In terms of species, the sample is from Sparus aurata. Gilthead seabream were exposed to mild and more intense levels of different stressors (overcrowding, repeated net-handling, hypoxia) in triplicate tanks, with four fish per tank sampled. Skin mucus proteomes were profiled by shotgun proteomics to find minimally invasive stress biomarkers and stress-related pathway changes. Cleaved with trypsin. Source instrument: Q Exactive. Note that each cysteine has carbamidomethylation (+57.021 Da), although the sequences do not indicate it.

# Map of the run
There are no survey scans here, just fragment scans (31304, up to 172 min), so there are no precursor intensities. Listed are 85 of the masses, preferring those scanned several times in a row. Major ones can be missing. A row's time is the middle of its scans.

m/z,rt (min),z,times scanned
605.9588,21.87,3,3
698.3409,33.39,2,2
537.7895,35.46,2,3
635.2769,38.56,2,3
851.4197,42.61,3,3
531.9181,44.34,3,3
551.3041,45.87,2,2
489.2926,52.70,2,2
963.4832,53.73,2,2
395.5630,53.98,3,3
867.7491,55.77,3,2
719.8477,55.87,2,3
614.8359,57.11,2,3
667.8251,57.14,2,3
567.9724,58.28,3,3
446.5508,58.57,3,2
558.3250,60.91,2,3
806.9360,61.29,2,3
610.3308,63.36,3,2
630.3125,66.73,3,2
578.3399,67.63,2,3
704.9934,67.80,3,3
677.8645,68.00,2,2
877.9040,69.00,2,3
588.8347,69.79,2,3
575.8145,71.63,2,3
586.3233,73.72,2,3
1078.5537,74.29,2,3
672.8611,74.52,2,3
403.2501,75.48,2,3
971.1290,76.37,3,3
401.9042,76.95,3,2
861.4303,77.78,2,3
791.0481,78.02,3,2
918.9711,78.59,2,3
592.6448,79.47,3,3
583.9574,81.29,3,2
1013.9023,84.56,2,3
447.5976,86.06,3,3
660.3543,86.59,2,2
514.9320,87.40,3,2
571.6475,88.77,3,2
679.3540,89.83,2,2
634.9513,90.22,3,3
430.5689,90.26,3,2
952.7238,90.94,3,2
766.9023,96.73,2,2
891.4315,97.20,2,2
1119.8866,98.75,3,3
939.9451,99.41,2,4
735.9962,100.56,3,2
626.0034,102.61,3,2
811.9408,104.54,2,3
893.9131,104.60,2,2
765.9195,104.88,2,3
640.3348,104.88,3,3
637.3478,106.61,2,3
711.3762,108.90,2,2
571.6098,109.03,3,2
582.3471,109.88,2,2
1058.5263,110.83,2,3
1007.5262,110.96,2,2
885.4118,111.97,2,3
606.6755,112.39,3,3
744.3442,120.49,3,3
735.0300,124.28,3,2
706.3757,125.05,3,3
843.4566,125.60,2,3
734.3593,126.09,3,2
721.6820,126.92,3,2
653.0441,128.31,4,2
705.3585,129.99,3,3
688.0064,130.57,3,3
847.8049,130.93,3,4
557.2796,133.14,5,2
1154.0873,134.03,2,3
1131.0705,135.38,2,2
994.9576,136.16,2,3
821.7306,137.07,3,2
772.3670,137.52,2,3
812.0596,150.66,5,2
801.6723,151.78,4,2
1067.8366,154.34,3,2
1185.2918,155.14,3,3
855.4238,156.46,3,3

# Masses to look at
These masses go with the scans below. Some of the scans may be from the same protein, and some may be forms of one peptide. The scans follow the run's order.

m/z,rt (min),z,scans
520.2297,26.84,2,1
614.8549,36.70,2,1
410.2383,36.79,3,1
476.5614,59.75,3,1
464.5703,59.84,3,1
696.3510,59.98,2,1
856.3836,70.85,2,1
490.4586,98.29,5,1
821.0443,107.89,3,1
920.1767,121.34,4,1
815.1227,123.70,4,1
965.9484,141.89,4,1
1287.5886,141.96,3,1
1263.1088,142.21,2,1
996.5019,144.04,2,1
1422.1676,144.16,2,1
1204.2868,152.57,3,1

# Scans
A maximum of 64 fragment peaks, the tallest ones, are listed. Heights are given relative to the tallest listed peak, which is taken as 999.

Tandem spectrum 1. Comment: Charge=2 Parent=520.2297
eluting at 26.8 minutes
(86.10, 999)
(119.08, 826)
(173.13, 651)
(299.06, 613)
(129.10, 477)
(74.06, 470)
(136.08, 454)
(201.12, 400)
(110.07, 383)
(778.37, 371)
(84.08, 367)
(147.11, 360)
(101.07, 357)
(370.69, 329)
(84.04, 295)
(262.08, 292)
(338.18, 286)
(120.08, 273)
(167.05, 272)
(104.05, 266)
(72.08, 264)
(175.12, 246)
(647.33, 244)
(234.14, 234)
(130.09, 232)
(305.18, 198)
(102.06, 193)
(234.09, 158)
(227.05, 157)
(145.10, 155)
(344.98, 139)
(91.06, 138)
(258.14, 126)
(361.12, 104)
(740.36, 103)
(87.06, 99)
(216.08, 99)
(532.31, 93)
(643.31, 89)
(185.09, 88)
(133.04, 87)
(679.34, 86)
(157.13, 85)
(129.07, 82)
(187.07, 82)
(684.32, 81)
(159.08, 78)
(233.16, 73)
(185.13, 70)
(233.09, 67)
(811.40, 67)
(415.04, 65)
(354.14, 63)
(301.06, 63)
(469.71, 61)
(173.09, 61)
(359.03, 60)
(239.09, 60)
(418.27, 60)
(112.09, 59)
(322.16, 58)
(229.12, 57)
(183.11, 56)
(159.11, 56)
Assigned peaks: 147.11 [y1]; 234.14 [y2]; 305.18 [y3]; 418.27 [y4]; 532.31 [y5]; 647.33 [y6]; 778.37 [y7]; 469.71 [y8(2+)]; 262.08 [b2]; 129.10 [y1-H2O]; 130.09 [y1-NH3]; 201.12 [y4-NH3(2+)]; 258.14 [y5-NH3(2+)]; 74.06 [a1]; 234.09 [a2]; 361.12 [internal MDN]; 84.08 [imm. K-NH3]; 86.10 [imm. L/I]; 87.06 [imm. N]; 104.05 [imm. M]; 133.04 [imm. C(cam)]
Peptide: TCMDNLASK (firm, 99%)
Source protein: IQ motif containing GTPase activating protein 1 (IQGAP1, A0A671W1W4)

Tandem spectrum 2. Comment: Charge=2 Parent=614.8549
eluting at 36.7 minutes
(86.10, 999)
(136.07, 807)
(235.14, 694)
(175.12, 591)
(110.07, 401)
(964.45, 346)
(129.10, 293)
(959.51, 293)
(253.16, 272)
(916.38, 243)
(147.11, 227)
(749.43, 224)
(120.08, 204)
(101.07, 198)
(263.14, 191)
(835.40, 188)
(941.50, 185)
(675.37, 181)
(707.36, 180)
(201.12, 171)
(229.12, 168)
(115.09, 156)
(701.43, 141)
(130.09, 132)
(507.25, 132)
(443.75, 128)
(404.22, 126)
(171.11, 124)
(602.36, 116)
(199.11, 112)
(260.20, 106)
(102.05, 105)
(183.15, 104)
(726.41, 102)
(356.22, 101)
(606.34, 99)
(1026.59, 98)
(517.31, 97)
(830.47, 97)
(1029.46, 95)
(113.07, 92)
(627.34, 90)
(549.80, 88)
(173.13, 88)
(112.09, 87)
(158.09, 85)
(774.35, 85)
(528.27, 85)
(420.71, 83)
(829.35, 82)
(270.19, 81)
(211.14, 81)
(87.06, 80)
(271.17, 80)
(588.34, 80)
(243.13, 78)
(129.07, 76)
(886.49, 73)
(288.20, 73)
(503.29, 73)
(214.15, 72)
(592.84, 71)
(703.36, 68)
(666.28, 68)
Assigned peaks: 175.12 [y1]; 288.20 [y2]; 503.29 [y4]; 602.36 [y5]; 701.43 [y6]; 830.47 [y7]; 959.51 [y8]; 270.19 [b2]; 528.27 [b4]; 627.34 [b5]; 726.41 [b6]; 941.50 [b8]; 158.09 [y1-NH3]; 271.17 [y2-NH3]; 549.80 [y9-NH3(2+)]; 253.16 [b2-NH3]; 606.34 [precursor-NH3(2+)]; 86.10 [imm. L/I]; 87.06 [imm. N]; 102.05 [imm. E]; 112.09 [imm. R-NH3]
Peptide: LREEVVTNIR (firm, 99%)
Source protein: IQ motif containing GTPase activating protein 1 (IQGAP1, A0A671W1W4)

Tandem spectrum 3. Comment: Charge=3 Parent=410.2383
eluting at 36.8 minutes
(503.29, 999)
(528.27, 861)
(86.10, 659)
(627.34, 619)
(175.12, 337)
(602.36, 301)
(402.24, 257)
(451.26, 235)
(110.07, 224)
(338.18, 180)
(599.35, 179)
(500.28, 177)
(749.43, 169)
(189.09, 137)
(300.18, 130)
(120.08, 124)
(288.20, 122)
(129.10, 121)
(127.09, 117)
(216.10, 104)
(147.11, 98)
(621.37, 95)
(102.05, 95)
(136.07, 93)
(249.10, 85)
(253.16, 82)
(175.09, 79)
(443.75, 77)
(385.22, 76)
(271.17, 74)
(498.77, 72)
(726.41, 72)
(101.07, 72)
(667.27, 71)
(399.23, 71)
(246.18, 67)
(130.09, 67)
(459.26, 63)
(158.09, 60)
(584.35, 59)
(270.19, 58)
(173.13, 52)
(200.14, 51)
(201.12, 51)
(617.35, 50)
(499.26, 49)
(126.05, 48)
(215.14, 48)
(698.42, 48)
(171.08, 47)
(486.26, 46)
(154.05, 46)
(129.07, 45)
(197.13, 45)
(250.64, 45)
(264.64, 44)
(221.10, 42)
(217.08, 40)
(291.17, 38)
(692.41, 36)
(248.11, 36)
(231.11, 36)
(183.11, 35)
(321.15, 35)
Same neutral mass as scan 2, at another charge and at about the same time. Shared peaks include scan 2's b2, b4, b5, b6, y1, y2, y4 and y5.
Assigned peaks: 175.12 [y1]; 288.20 [y2]; 402.24 [y3]; 503.29 [y4]; 602.36 [y5]; 270.19 [b2]; 399.23 [b3]; 528.27 [b4]; 264.64 [b4(2+)]; 627.34 [b5]; 726.41 [b6]; 158.09 [y1-NH3]; 271.17 [y2-NH3]; 385.22 [y3-NH3]; 486.26 [y4-NH3]; 584.35 [y5-H2O]; 253.16 [b2-NH3]; 127.09 [b2-NH3(2+)]; 500.28 [a4]; 599.35 [a5]; 698.42 [a6]; 173.13 [internal VT-CO]; 183.11 [internal VT-H2O]; 201.12 [internal VT]; 216.10 [internal TN]; 86.10 [imm. L/I]; 102.05 [imm. E]
Peptide: LREEVVTNIR (firm, 99%)
Source protein: IQ motif containing GTPase activating protein 1 (IQGAP1, A0A671W1W4)
Probably mixed in: SEQHGAGLLYR (3+, m/z 410.88): 217.08 [b2]; 338.18 [y2]; 451.26 [y3]; 621.37 [y5]; 667.27 [b7]; 692.41 [y6]; 749.43 [y7]

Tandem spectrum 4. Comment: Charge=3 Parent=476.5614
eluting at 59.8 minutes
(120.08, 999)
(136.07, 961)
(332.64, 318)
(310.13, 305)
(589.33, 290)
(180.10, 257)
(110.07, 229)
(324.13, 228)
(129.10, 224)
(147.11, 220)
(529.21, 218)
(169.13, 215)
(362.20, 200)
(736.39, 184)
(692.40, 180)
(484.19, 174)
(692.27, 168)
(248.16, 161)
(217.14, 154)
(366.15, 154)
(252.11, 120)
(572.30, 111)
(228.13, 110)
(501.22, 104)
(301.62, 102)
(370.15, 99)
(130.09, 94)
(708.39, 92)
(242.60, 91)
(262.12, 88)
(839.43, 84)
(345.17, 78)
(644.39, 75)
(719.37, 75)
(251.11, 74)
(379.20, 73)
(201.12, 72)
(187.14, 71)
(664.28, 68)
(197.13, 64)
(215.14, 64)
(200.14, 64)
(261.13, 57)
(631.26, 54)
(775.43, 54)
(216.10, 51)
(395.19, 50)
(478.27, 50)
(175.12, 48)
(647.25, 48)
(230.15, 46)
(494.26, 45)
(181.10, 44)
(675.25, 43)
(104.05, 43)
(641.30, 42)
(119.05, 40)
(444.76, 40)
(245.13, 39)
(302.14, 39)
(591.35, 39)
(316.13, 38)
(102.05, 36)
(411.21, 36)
Assigned peaks: 147.11 [y1]; 248.16 [y2]; 362.20 [y3]; 589.33 [y5]; 736.39 [y6]; 252.11 [b3]; 366.15 [b4]; 529.21 [b5]; 692.27 [b6]; 129.10 [y1-H2O]; 130.09 [y1-NH3]; 230.15 [y2-H2O]; 345.17 [y3-NH3]; 572.30 [y5-NH3]; 719.37 [y6-NH3]; 675.25 [b6-NH3]; 501.22 [a5]; 664.28 [a6]; 200.14 [internal NL-CO]; 216.10 [internal NT]; 228.13 [internal NL]; 262.12 [internal FN]; 110.07 [imm. H]; 120.08 [imm. F]; 136.07 [imm. Y]
Peptide: GGHNYYFNLNTK (firm, 99%)
Source protein: IQ motif containing GTPase activating protein 1 (IQGAP1, A0A671W1W4)

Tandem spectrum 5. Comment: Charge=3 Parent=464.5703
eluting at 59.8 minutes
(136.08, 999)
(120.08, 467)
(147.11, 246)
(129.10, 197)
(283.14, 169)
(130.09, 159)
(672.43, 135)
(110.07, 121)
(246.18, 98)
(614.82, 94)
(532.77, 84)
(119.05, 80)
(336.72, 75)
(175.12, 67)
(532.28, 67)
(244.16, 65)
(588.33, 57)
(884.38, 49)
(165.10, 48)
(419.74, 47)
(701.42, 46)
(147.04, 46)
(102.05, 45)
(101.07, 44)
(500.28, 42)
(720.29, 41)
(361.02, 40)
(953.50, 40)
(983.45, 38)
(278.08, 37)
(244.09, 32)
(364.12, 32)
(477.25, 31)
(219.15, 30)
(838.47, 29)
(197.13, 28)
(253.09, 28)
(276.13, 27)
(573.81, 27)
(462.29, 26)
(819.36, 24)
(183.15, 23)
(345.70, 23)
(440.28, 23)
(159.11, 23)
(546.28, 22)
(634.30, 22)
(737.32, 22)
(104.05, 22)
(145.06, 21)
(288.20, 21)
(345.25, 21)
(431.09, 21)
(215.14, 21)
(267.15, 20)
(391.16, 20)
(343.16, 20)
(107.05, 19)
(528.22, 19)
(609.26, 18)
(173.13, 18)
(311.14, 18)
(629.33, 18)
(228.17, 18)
Assigned peaks: 147.11 [y1]; 246.18 [y2]; 345.25 [y3]; 173.13 [y3(2+)]; 588.33 [y5]; 701.42 [y6]; 838.47 [y7]; 419.74 [y7(2+)]; 953.50 [y8]; 477.25 [y8(2+)]; 614.82 [y10(2+)]; 311.14 [b2]; 129.10 [y1-H2O]; 130.09 [y1-NH3]; 228.17 [y2-H2O]; 532.28 [y9-H2O(2+)]; 532.77 [y9-NH3(2+)]; 283.14 [a2]; 244.09 [internal QD]; 253.09 [internal DH]; 276.13 [internal FQ]; 343.16 [internal NEV]; 391.16 [internal FQD]; 528.22 [internal FQDH]; 101.07 [imm. Q]; 102.05 [imm. E]; 110.07 [imm. H]; 120.08 [imm. F]; 136.08 [imm. Y]
Peptide: YFQDHINEVVK (firm, 99%)
Source protein: IQ motif containing GTPase activating protein 1 (IQGAP1, A0A671W1W4)

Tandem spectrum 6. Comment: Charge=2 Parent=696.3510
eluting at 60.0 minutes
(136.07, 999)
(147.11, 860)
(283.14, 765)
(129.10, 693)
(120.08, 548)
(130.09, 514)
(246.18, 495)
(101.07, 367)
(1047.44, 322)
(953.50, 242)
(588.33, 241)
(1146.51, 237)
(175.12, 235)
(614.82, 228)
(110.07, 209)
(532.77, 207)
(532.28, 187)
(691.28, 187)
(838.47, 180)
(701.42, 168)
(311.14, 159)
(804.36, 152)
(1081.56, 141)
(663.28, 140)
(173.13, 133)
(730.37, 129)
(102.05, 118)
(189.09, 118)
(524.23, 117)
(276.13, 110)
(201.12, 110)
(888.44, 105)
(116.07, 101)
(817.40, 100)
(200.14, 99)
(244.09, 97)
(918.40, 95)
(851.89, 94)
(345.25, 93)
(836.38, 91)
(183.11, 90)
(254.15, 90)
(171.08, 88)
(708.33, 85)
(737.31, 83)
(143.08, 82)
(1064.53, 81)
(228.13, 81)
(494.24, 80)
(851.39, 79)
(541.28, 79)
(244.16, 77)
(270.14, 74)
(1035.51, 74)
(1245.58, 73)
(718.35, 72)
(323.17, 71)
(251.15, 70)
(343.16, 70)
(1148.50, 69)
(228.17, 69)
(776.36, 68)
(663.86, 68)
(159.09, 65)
The same neutral mass as scan 5, at another charge and at about the same time. Recurring here: scan 5's y1, y2, y3, y5, y6, y7, y8 and y10(2+).
Assigned peaks: 147.11 [y1]; 246.18 [y2]; 345.25 [y3]; 588.33 [y5]; 701.42 [y6]; 838.47 [y7]; 953.50 [y8]; 1081.56 [y9]; 541.28 [y9(2+)]; 614.82 [y10(2+)]; 311.14 [b2]; 691.28 [b5]; 804.36 [b6]; 918.40 [b7]; 1047.44 [b8]; 524.23 [b8(2+)]; 1146.51 [b9]; 1245.58 [b10]; 129.10 [y1-H2O]; 130.09 [y1-NH3]; 228.17 [y2-H2O]; 1064.53 [y9-NH3]; 532.28 [y9-H2O(2+)]; 532.77 [y9-NH3(2+)]; 283.14 [a2]; 663.28 [a5]; 776.36 [a6]; 200.14 [internal IN-CO]; 228.13 [internal IN]; 244.09 [internal QD]; 251.15 [internal HI]; 276.13 [internal FQ]; 343.16 [internal NEV]; 494.24 [internal QDHI]; 101.07 [imm. Q]; 102.05 [imm. E]; 110.07 [imm. H]; 120.08 [imm. F]; 136.07 [imm. Y]
Peptide: YFQDHINEVVK (firm, 99%)
Source protein: IQ motif containing GTPase activating protein 1 (IQGAP1, A0A671W1W4)

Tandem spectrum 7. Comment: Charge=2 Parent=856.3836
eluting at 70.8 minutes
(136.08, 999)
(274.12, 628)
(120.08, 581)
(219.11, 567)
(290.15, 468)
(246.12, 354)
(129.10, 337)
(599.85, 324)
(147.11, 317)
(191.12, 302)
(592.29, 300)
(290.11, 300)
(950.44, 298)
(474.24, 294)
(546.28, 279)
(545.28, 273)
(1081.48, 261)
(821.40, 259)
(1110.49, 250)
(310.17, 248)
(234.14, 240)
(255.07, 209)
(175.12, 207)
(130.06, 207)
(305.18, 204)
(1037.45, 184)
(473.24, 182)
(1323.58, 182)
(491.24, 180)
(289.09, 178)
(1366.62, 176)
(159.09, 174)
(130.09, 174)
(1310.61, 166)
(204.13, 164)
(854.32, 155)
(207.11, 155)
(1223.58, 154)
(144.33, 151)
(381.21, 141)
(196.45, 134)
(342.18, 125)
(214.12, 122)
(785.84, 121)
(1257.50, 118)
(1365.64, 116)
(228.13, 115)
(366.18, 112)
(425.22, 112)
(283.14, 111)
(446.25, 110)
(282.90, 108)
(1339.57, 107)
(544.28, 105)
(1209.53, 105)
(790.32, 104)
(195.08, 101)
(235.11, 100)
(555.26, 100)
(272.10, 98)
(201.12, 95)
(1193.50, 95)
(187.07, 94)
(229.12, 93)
Assigned peaks: 147.11 [y1]; 234.14 [y2]; 305.18 [y3]; 491.24 [y5]; 592.29 [y6]; 821.40 [y8]; 950.44 [y9]; 1081.48 [y10]; 1209.53 [y11]; 1323.58 [y12]; 290.11 [b2]; 129.10 [y1-H2O]; 130.09 [y1-NH3]; 473.24 [y5-H2O]; 272.10 [b2-H2O]; 342.18 [internal VNQ]; 159.09 [imm. W]
Peptide: SW(ox)VNQMETQTGEASK (fair, 75%); SWVNQM(ox)ETQTGEASK (speculative, 20%)
Source protein: IQ motif containing GTPase activating protein 1 (IQGAP1, A0A671W1W4)

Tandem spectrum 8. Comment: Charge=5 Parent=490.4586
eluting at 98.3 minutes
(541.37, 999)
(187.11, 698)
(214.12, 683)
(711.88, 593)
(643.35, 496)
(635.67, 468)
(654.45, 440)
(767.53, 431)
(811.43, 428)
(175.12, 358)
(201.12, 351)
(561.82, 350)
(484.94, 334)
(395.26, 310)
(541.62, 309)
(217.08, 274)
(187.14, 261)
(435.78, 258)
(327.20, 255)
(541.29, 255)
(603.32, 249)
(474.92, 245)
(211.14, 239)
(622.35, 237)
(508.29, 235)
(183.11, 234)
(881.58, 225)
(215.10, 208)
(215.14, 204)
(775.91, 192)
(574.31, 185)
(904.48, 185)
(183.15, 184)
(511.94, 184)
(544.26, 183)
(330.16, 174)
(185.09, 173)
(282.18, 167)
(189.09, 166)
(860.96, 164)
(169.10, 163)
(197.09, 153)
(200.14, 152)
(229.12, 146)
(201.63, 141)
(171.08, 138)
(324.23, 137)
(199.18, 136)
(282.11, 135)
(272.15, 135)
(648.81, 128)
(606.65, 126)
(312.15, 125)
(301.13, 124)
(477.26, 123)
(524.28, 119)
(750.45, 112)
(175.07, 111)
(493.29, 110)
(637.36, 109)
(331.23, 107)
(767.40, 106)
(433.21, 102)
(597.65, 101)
Assigned peaks: 175.12 [y1]; 201.63 [y3(2+)]; 435.78 [y7(2+)]; 493.29 [y8(2+)]; 561.82 [y9(2+)]; 643.35 [y10(2+)]; 711.88 [y11(2+)]; 474.92 [y11(3+)]; 775.91 [y12(2+)]; 811.43 [y13(2+)]; 541.29 [y13(3+)]; 860.96 [y14(2+)]; 574.31 [y14(3+)]; 904.48 [y15(2+)]; 603.32 [y15(3+)]; 635.67 [y16(3+)]; 215.14 [b2]; 330.16 [b3]; 544.26 [b5]; 767.40 [y12-NH3(2+)]; 312.15 [b3-H2O]; 187.14 [a2]; 541.62 [y13(3+) M+1]
Peptide: LTDVDPSVAQHYHDILLEARR (firm, 99%)
Source protein: IQ motif containing GTPase activating protein 1 (IQGAP1, A0A671W1W4)

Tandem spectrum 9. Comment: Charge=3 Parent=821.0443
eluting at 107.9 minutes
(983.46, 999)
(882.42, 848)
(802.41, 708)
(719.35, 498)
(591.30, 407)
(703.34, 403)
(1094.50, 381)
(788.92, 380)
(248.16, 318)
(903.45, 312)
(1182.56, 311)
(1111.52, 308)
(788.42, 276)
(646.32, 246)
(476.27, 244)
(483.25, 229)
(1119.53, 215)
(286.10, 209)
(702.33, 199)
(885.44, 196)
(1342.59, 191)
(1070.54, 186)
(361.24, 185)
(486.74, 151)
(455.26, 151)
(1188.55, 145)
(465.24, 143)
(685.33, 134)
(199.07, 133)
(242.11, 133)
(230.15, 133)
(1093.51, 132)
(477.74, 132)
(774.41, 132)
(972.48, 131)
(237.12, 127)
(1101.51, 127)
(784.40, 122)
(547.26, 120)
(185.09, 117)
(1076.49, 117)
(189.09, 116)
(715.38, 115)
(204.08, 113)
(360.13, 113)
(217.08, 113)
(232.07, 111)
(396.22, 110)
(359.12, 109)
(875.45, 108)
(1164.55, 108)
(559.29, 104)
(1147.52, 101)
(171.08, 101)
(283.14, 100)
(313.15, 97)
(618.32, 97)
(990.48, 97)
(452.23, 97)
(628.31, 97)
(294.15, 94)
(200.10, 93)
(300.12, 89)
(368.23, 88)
Assigned peaks: 248.16 [y2]; 361.24 [y3]; 476.27 [y4]; 591.30 [y5]; 719.35 [y6]; 882.42 [y7]; 983.46 [y8]; 1111.52 [y9]; 1182.56 [y10]; 1342.59 [y11]; 185.09 [b2]; 242.11 [b3]; 313.15 [b4]; 483.25 [b6]; 646.32 [b7]; 703.34 [b8]; 802.41 [b9]; 903.45 [b10]; 990.48 [b11]; 1119.53 [b12]; 230.15 [y2-H2O]; 702.33 [y6-NH3]; 1093.51 [y9-H2O]; 1094.50 [y9-NH3]; 547.26 [y9-H2O(2+)]; 1164.55 [y10-H2O]; 465.24 [b6-H2O]; 628.31 [b7-H2O]; 685.33 [b8-H2O]; 784.40 [b9-H2O]; 885.44 [b10-H2O]; 972.48 [b11-H2O]; 1101.51 [b12-H2O]; 455.26 [a6]; 618.32 [a7]; 774.41 [a9]; 875.45 [a10]; 171.08 [internal TS-H2O]; 189.09 [internal TS]; 199.07 [internal SE-H2O]; 200.10 [internal AQ]; 204.08 [internal CA-CO]; 217.08 [internal SE]; 232.07 [internal CA]; 283.14 [internal PGAG]; 359.12 [internal QDD]; 360.13 [internal CAQ]; 396.22 [internal PGAGL]; 559.29 [internal PGAGLY]
Peptide: SPGAGLYGVTSECAQTYQDDLTK (good, 95%)
Source protein: IQ motif containing GTPase activating protein 1 (IQGAP1, A0A671W1W4)

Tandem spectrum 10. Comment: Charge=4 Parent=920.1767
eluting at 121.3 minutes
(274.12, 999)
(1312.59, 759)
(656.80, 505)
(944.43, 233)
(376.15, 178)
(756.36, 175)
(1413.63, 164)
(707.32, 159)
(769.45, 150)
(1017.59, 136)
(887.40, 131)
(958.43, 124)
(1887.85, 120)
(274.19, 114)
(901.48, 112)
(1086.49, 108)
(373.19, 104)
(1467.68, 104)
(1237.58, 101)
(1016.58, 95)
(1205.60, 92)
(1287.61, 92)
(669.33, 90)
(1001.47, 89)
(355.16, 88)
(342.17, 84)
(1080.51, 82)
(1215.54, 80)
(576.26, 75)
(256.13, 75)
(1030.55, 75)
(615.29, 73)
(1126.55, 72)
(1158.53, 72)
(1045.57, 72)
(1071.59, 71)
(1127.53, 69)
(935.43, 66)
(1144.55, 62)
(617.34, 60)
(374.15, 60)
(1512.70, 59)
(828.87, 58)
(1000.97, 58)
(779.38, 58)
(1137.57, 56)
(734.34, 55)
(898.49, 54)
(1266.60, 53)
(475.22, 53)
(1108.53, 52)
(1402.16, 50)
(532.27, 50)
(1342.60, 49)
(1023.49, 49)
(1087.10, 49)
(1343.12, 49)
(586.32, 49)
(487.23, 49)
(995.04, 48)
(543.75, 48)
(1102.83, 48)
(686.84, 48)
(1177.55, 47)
Assigned peaks: 274.19 [y2]; 532.27 [y4]; 669.33 [y5]; 756.36 [y6]; 887.40 [y7]; 958.43 [y8]; 1086.49 [y9]; 543.75 [y9(2+)]; 1215.54 [y10]; 1312.59 [y11]; 656.80 [y11(2+)]; 1413.63 [y12]; 707.32 [y12(2+)]; 1512.70 [y13]; 1887.85 [y16]; 944.43 [y16(2+)]; 1000.97 [y17(2+)]; 1108.53 [y19(2+)]; 1287.61 [y23(2+)]; 1402.16 [y25(2+)]; 274.12 [b2]; 373.19 [b3]; 487.23 [b4]; 615.29 [b5]; 1343.12 [y24-NH3(2+)]; 935.43 [b17-H2O(2+)]; 342.17 [internal VNQ]; 355.16 [internal PEQ]; 374.15 [internal NQM]; 376.15 [internal PYD]; 475.22 [internal PYDV]; 576.26 [internal PYDVT]; 1001.47 [y17(2+) M+1]
Peptide: SWVNQMETQTGEASKLPYDVTPEQAMSHEEVR (firm, 99%)
Source protein: IQ motif containing GTPase activating protein 1 (IQGAP1, A0A671W1W4)

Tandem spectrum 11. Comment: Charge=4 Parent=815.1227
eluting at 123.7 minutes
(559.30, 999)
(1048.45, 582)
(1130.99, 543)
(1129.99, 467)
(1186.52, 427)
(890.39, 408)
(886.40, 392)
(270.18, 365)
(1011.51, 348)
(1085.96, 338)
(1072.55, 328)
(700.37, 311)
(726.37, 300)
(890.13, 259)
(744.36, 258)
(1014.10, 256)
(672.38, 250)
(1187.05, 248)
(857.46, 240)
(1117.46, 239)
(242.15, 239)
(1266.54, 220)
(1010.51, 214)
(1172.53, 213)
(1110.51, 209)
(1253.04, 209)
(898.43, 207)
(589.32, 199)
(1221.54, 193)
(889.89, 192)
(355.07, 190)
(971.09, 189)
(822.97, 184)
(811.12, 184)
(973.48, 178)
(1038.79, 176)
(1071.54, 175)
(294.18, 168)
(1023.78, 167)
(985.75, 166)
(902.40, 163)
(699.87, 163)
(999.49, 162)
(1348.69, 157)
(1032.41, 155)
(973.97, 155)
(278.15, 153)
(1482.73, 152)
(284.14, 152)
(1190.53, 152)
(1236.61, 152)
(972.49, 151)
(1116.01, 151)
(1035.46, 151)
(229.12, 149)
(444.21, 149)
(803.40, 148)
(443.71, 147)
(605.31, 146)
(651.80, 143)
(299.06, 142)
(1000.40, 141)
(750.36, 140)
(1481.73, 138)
Assigned peaks: 589.32 [y5]; 726.37 [y6]; 886.40 [y7]; 443.71 [y7(2+)]; 999.49 [y8]; 902.40 [b15(2+)]; 1048.45 [b17(2+)]; 1129.99 [b18(2+)]; 1186.52 [b19(2+)]; 1266.54 [b20(2+)]; 890.39 [b21(3+)]; 971.09 [b23(3+)]; 1014.10 [b24(3+)]; 444.21 [y7(2+) M+1]
Peptide: LTAEEMDERRQQNMAYEYLCHLEEAK (good, 90%)
Source protein: IQ motif containing GTPase activating protein 1 (IQGAP1, A0A671W1W4)

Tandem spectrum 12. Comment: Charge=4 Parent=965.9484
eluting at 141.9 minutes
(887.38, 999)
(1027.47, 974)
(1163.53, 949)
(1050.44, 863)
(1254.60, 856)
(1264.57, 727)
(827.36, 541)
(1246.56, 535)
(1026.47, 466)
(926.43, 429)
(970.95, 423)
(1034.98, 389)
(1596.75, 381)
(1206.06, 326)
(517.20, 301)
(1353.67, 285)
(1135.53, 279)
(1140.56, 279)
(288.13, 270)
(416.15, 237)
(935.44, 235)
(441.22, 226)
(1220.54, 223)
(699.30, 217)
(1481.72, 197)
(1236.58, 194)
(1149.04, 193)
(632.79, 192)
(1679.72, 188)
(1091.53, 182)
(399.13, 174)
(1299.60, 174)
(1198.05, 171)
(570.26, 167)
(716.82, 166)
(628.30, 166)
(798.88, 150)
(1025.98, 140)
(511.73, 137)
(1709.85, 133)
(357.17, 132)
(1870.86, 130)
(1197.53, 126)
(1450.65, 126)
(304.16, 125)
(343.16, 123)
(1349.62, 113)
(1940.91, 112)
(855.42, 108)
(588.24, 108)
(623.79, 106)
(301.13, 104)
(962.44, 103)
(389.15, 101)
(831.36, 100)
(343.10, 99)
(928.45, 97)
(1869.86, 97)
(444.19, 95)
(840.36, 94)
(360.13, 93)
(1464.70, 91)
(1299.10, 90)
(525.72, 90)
Assigned peaks: 304.16 [y2]; 441.22 [y3]; 570.26 [y4]; 699.30 [y5]; 827.36 [y6]; 926.43 [y7]; 1027.47 [y8]; 343.16 [y8(3+)]; 1140.56 [y9]; 1254.60 [y10]; 1353.67 [y11]; 1481.72 [y12]; 1596.75 [y13]; 798.88 [y13(2+)]; 1709.85 [y14]; 855.42 [y14(2+)]; 1869.86 [y15]; 935.44 [y15(2+)]; 1940.91 [y16]; 970.95 [y16(2+)]; 1034.98 [y17(2+)]; 1091.53 [y18(2+)]; 1149.04 [y19(2+)]; 1206.06 [y20(2+)]; 1299.10 [y21(2+)]; 1349.62 [y22(2+)]; 628.30 [b6]; 887.38 [b9]; 444.19 [b9(2+)]; 1050.44 [b10]; 525.72 [b10(2+)]; 1163.53 [b11]; 1264.57 [b12]; 632.79 [b12(2+)]; 1450.65 [b13]; 1679.72 [b15]; 840.36 [b15(2+)]; 1236.58 [y10-H2O]; 1464.70 [y12-NH3]; 962.44 [y16-NH3(2+)]; 1025.98 [y17-H2O(2+)]; 1026.47 [y17-NH3(2+)]; 1246.56 [b12-H2O]; 623.79 [b12-H2O(2+)]; 716.82 [b13-H2O(2+)]; 831.36 [b15-H2O(2+)]; 1135.53 [a11]; 288.13 [internal TW]; 301.13 [internal WN]; 357.17 [internal DIQ]; 360.13 [internal QAC]; 389.15 [internal CID]; 416.15 [internal WND]; 517.20 [internal TWND]; 1299.60 [y21(2+) M+1]; 1870.86 [y15 M+1]
Peptide: AAAREEGSDYLTWNDIQACIDQVNLTVQEEHER (firm, 99%)
Source protein: IQ motif containing GTPase activating protein 1 (IQGAP1, A0A671W1W4)

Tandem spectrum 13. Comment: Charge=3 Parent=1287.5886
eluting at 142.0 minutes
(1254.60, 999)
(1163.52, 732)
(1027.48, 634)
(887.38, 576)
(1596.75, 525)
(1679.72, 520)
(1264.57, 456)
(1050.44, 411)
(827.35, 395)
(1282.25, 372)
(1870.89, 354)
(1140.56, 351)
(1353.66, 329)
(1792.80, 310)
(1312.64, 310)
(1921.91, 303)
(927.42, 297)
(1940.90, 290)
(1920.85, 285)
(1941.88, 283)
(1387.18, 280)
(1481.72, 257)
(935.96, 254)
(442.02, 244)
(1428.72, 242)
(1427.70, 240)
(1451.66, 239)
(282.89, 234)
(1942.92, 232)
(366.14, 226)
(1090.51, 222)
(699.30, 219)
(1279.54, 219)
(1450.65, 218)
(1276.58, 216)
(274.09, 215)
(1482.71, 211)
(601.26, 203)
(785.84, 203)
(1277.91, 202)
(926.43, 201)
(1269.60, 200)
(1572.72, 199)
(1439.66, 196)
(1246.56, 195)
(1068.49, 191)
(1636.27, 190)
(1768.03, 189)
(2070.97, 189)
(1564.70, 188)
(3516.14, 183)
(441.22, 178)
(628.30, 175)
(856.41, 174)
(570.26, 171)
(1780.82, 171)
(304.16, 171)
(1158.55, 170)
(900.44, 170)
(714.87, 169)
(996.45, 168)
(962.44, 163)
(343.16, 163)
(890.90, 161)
The same neutral mass as scan 12, in a different charge state and at about the same time. Shared peaks include scan 12's y7, y8, y9, y10, y11, y12, y13 and y16.
Assigned peaks: 304.16 [y2]; 441.22 [y3]; 570.26 [y4]; 699.30 [y5]; 827.35 [y6]; 926.43 [y7]; 1027.48 [y8]; 1140.56 [y9]; 1254.60 [y10]; 1353.66 [y11]; 1481.72 [y12]; 1596.75 [y13]; 1940.90 [y16]; 628.30 [b6]; 887.38 [b9]; 1050.44 [b10]; 1163.52 [b11]; 1264.57 [b12]; 1450.65 [b13]; 1564.70 [b14]; 1679.72 [b15]; 1792.80 [b16]; 1920.85 [b17]; 996.45 [b18(2+)]; 962.44 [y16-NH3(2+)]; 1246.56 [b12-H2O]; 1572.72 [b28-H2O(2+)]; 343.16 [internal NDI]; 1451.66 [b13 M+1]
Peptide: AAAREEGSDYLTWNDIQACIDQVNLTVQEEHER (good, 90%)
Source protein: IQ motif containing GTPase activating protein 1 (IQGAP1, A0A671W1W4)

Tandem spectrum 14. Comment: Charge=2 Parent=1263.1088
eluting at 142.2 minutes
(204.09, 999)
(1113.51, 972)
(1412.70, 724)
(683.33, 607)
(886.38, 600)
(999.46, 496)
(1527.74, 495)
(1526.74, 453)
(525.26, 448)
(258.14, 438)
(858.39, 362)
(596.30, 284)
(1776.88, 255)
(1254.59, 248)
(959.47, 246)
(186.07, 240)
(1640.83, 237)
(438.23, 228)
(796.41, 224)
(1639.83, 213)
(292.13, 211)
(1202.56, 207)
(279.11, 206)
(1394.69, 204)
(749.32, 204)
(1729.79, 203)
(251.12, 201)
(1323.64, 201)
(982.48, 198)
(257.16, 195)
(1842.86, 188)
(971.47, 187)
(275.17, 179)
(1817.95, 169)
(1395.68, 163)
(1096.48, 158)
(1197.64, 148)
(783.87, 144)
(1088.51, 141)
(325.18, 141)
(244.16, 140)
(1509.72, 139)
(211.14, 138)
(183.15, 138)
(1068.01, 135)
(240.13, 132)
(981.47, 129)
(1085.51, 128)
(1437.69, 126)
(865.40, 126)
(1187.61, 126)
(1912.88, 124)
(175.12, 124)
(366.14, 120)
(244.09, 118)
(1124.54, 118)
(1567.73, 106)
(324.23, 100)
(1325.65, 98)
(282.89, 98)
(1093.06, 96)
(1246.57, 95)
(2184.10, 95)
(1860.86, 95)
Assigned peaks: 275.17 [y2]; 438.23 [y3]; 525.26 [y4]; 596.30 [y5]; 683.33 [y6]; 796.41 [y7]; 959.47 [y8]; 1088.51 [y9]; 1202.56 [y10]; 1412.70 [y12]; 1526.74 [y13]; 1639.83 [y14]; 1776.88 [y15]; 981.47 [y17(2+)]; 279.11 [b2]; 749.32 [b7]; 886.38 [b8]; 999.46 [b9]; 1113.51 [b10]; 1323.64 [b12]; 1437.69 [b13]; 783.87 [b14(2+)]; 1729.79 [b15]; 865.40 [b15(2+)]; 1842.86 [b16]; 257.16 [y2-H2O]; 258.14 [y2-NH3]; 1394.69 [y12-H2O]; 1395.68 [y12-NH3]; 1509.72 [y13-NH3]; 1096.48 [b10-NH3]; 1912.88 [b17-NH3]; 251.12 [a2]; 858.39 [a8]; 971.47 [a9]; 1085.51 [a10]; 1254.59 [precursor-NH3(2+)]; 183.15 [internal PI-CO]; 211.14 [internal PI]; 244.09 [internal NE]; 292.13 [internal YQ]; 325.18 [internal LNP]; 1527.74 [y13 M+1]; 1640.83 [y14 M+1]
Peptide: MFLGDNAHLNPINEYLSASYQK (firm, 99%)
Source protein: IQ motif containing GTPase activating protein 1 (IQGAP1, A0A671W1W4)

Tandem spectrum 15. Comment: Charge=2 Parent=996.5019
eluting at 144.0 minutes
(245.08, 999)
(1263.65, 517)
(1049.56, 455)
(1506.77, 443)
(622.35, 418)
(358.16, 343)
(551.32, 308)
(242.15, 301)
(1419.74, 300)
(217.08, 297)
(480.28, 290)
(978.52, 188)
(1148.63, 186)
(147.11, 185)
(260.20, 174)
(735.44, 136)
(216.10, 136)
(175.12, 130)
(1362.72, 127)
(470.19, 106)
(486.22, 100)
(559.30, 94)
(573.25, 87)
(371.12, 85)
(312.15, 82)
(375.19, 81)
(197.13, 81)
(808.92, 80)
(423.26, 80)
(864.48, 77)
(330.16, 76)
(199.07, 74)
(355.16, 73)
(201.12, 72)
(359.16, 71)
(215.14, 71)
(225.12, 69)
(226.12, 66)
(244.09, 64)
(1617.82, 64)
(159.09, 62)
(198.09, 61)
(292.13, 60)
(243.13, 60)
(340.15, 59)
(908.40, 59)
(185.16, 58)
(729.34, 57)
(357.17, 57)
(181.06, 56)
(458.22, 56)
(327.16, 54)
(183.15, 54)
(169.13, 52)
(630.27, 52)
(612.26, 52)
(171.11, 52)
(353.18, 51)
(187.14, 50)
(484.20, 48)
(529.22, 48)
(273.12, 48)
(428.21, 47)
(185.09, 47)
Assigned peaks: 147.11 [y1]; 260.20 [y2]; 423.26 [y3]; 480.28 [y4]; 551.32 [y5]; 622.35 [y6]; 735.44 [y7]; 864.48 [y8]; 978.52 [y9]; 1049.56 [y10]; 1148.63 [y11]; 1263.65 [y12]; 1362.72 [y13]; 1419.74 [y14]; 1506.77 [y15]; 245.08 [b2]; 358.16 [b3]; 486.22 [b4]; 573.25 [b5]; 630.27 [b6]; 729.34 [b7]; 1617.82 [y16-NH3]; 808.92 [y16-H2O(2+)]; 340.15 [b3-H2O]; 612.26 [b6-H2O]; 217.08 [a2]; 330.16 [a3]; 458.22 [a4]; 171.11 [internal VA]; 198.09 [internal QS-H2O]; 215.14 [internal EL-CO]; 216.10 [internal QS]; 225.12 [internal EL-H2O]; 242.15 [internal LQ]; 243.13 [internal EL]; 244.09 [internal NE]; 273.12 [internal QSG]; 292.13 [internal AGY]; 357.17 [internal NEI]; 359.16 [internal SGVD]; 428.21 [internal ANEI]
Peptide: DELQSGVDVANEIAAGYLK (firm, 99%)
Source protein: IQ motif containing GTPase activating protein 1 (IQGAP1, A0A671W1W4)

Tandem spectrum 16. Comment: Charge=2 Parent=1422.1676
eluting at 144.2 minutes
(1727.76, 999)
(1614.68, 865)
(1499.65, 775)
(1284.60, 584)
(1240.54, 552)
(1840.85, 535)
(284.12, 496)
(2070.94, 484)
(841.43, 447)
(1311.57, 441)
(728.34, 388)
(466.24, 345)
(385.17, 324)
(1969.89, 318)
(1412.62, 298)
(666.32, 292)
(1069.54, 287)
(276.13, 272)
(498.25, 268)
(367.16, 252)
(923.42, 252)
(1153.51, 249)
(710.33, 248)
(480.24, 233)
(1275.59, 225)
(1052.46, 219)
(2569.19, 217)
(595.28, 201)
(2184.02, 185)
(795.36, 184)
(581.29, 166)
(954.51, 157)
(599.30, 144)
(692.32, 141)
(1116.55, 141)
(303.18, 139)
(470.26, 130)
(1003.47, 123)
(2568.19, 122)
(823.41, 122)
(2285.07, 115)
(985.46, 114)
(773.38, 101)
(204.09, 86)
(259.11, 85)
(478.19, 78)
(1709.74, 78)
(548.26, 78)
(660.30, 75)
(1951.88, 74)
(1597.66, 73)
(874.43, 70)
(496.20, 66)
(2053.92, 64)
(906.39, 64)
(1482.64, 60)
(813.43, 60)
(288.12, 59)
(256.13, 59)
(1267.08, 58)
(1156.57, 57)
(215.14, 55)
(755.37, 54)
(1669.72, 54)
Assigned peaks: 303.18 [y2]; 466.24 [y3]; 595.28 [y4]; 666.32 [y5]; 795.36 [y6]; 923.42 [y7]; 1052.46 [y8]; 1153.51 [y9]; 1240.54 [y10]; 1311.57 [y11]; 1412.62 [y12]; 1499.65 [y13]; 1614.68 [y14]; 1727.76 [y15]; 1840.85 [y16]; 1969.89 [y17]; 985.46 [y17(2+)]; 2070.94 [y18]; 2184.02 [y19]; 2285.07 [y20]; 2568.19 [y23]; 1284.60 [y23(2+)]; 276.13 [b2]; 660.30 [b6]; 773.38 [b7]; 874.43 [b8]; 1003.47 [b9]; 1116.55 [b10]; 906.39 [y7-NH3]; 1482.64 [y13-NH3]; 1597.66 [y14-NH3]; 1709.74 [y15-H2O]; 1951.88 [y17-H2O]; 2053.92 [y18-NH3]; 1275.59 [y23-H2O(2+)]; 259.11 [b2-NH3]; 755.37 [b7-H2O]; 215.14 [internal TL]; 284.12 [internal PGE]; 288.12 [internal GET]; 385.17 [internal PGET]; 498.25 [internal PGETL]; 599.30 [internal PGETLT]; 2569.19 [y23 M+1]
Peptide: FQPGETLTEILDSTASTEQEAEYQR (firm, 99%)
Source protein: IQ motif containing GTPase activating protein 1 (IQGAP1, A0A671W1W4)

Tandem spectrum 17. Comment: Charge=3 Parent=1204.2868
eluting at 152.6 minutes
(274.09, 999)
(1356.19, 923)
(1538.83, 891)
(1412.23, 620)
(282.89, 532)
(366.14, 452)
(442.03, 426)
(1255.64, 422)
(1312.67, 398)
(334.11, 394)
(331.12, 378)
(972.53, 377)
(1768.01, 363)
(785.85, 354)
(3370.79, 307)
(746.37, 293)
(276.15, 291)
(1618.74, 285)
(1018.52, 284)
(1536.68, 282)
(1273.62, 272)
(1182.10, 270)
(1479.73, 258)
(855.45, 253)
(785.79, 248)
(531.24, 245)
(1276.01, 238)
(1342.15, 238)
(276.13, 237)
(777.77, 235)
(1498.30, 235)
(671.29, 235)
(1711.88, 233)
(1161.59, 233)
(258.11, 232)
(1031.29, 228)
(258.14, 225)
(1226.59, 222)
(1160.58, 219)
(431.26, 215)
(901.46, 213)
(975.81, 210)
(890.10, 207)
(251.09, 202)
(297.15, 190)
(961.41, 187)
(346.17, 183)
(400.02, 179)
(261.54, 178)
Assigned peaks: 276.15 [y2]; 746.37 [y6]; 972.53 [y8]; 1538.83 [y13]; 1182.10 [y20(2+)]; 1255.64 [y21(2+)]; 1412.23 [y24(2+)]; 531.24 [b5]; 901.46 [b9]; 258.14 [y2-H2O]; 671.29 [b7-H2O]; 331.12 [internal TND]
Peptide: SITNDSAVLSLFQSINNMHPQLLDILNQLDEK (good, 90%)
Source protein: Hepatocyte growth factor-regulated tyrosine kinase substrate (HGS, A0A671YZG8)

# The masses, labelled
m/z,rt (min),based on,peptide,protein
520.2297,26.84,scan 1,TCMDNLASK,IQGAP1
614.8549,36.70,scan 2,LREEVVTNIR,IQGAP1
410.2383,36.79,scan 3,LREEVVTNIR,IQGAP1
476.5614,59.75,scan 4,GGHNYYFNLNTK,IQGAP1
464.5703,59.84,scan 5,YFQDHINEVVK,IQGAP1
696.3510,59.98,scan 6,YFQDHINEVVK,IQGAP1
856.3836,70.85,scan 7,SW(ox)VNQMETQTGEASK (site uncertain),IQGAP1
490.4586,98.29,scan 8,LTDVDPSVAQHYHDILLEARR,IQGAP1
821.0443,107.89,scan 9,SPGAGLYGVTSECAQTYQDDLTK,IQGAP1
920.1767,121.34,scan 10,SWVNQMETQTGEASKLPYDVTPEQAMSHEEVR,IQGAP1
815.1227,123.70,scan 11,LTAEEMDERRQQNMAYEYLCHLEEAK,IQGAP1
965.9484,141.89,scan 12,AAAREEGSDYLTWNDIQACIDQVNLTVQEEHER,IQGAP1
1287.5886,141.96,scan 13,AAAREEGSDYLTWNDIQACIDQVNLTVQEEHER,IQGAP1
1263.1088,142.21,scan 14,MFLGDNAHLNPINEYLSASYQK,IQGAP1
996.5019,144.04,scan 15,DELQSGVDVANEIAAGYLK,IQGAP1
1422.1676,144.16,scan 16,FQPGETLTEILDSTASTEQEAEYQR,IQGAP1
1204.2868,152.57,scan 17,SITNDSAVLSLFQSINNMHPQLLDILNQLDEK,HGS

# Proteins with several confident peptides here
- Scans 1, 2, 3, 4, 5, 6, 7, 8, 9, 10, 11, 12, 13, 14, 15 and 16: 13 peptides of IQ motif containing GTPase activating protein 1 (IQGAP1, A0A671W1W4). These scans cover residues 24-49, 366-384, 503-535, 565-585, 645-667, 689-700, 828-838, 889-898, 1094-1125, 1237-1258, 1395-1419 and 1529-1537 of its 1653 residues.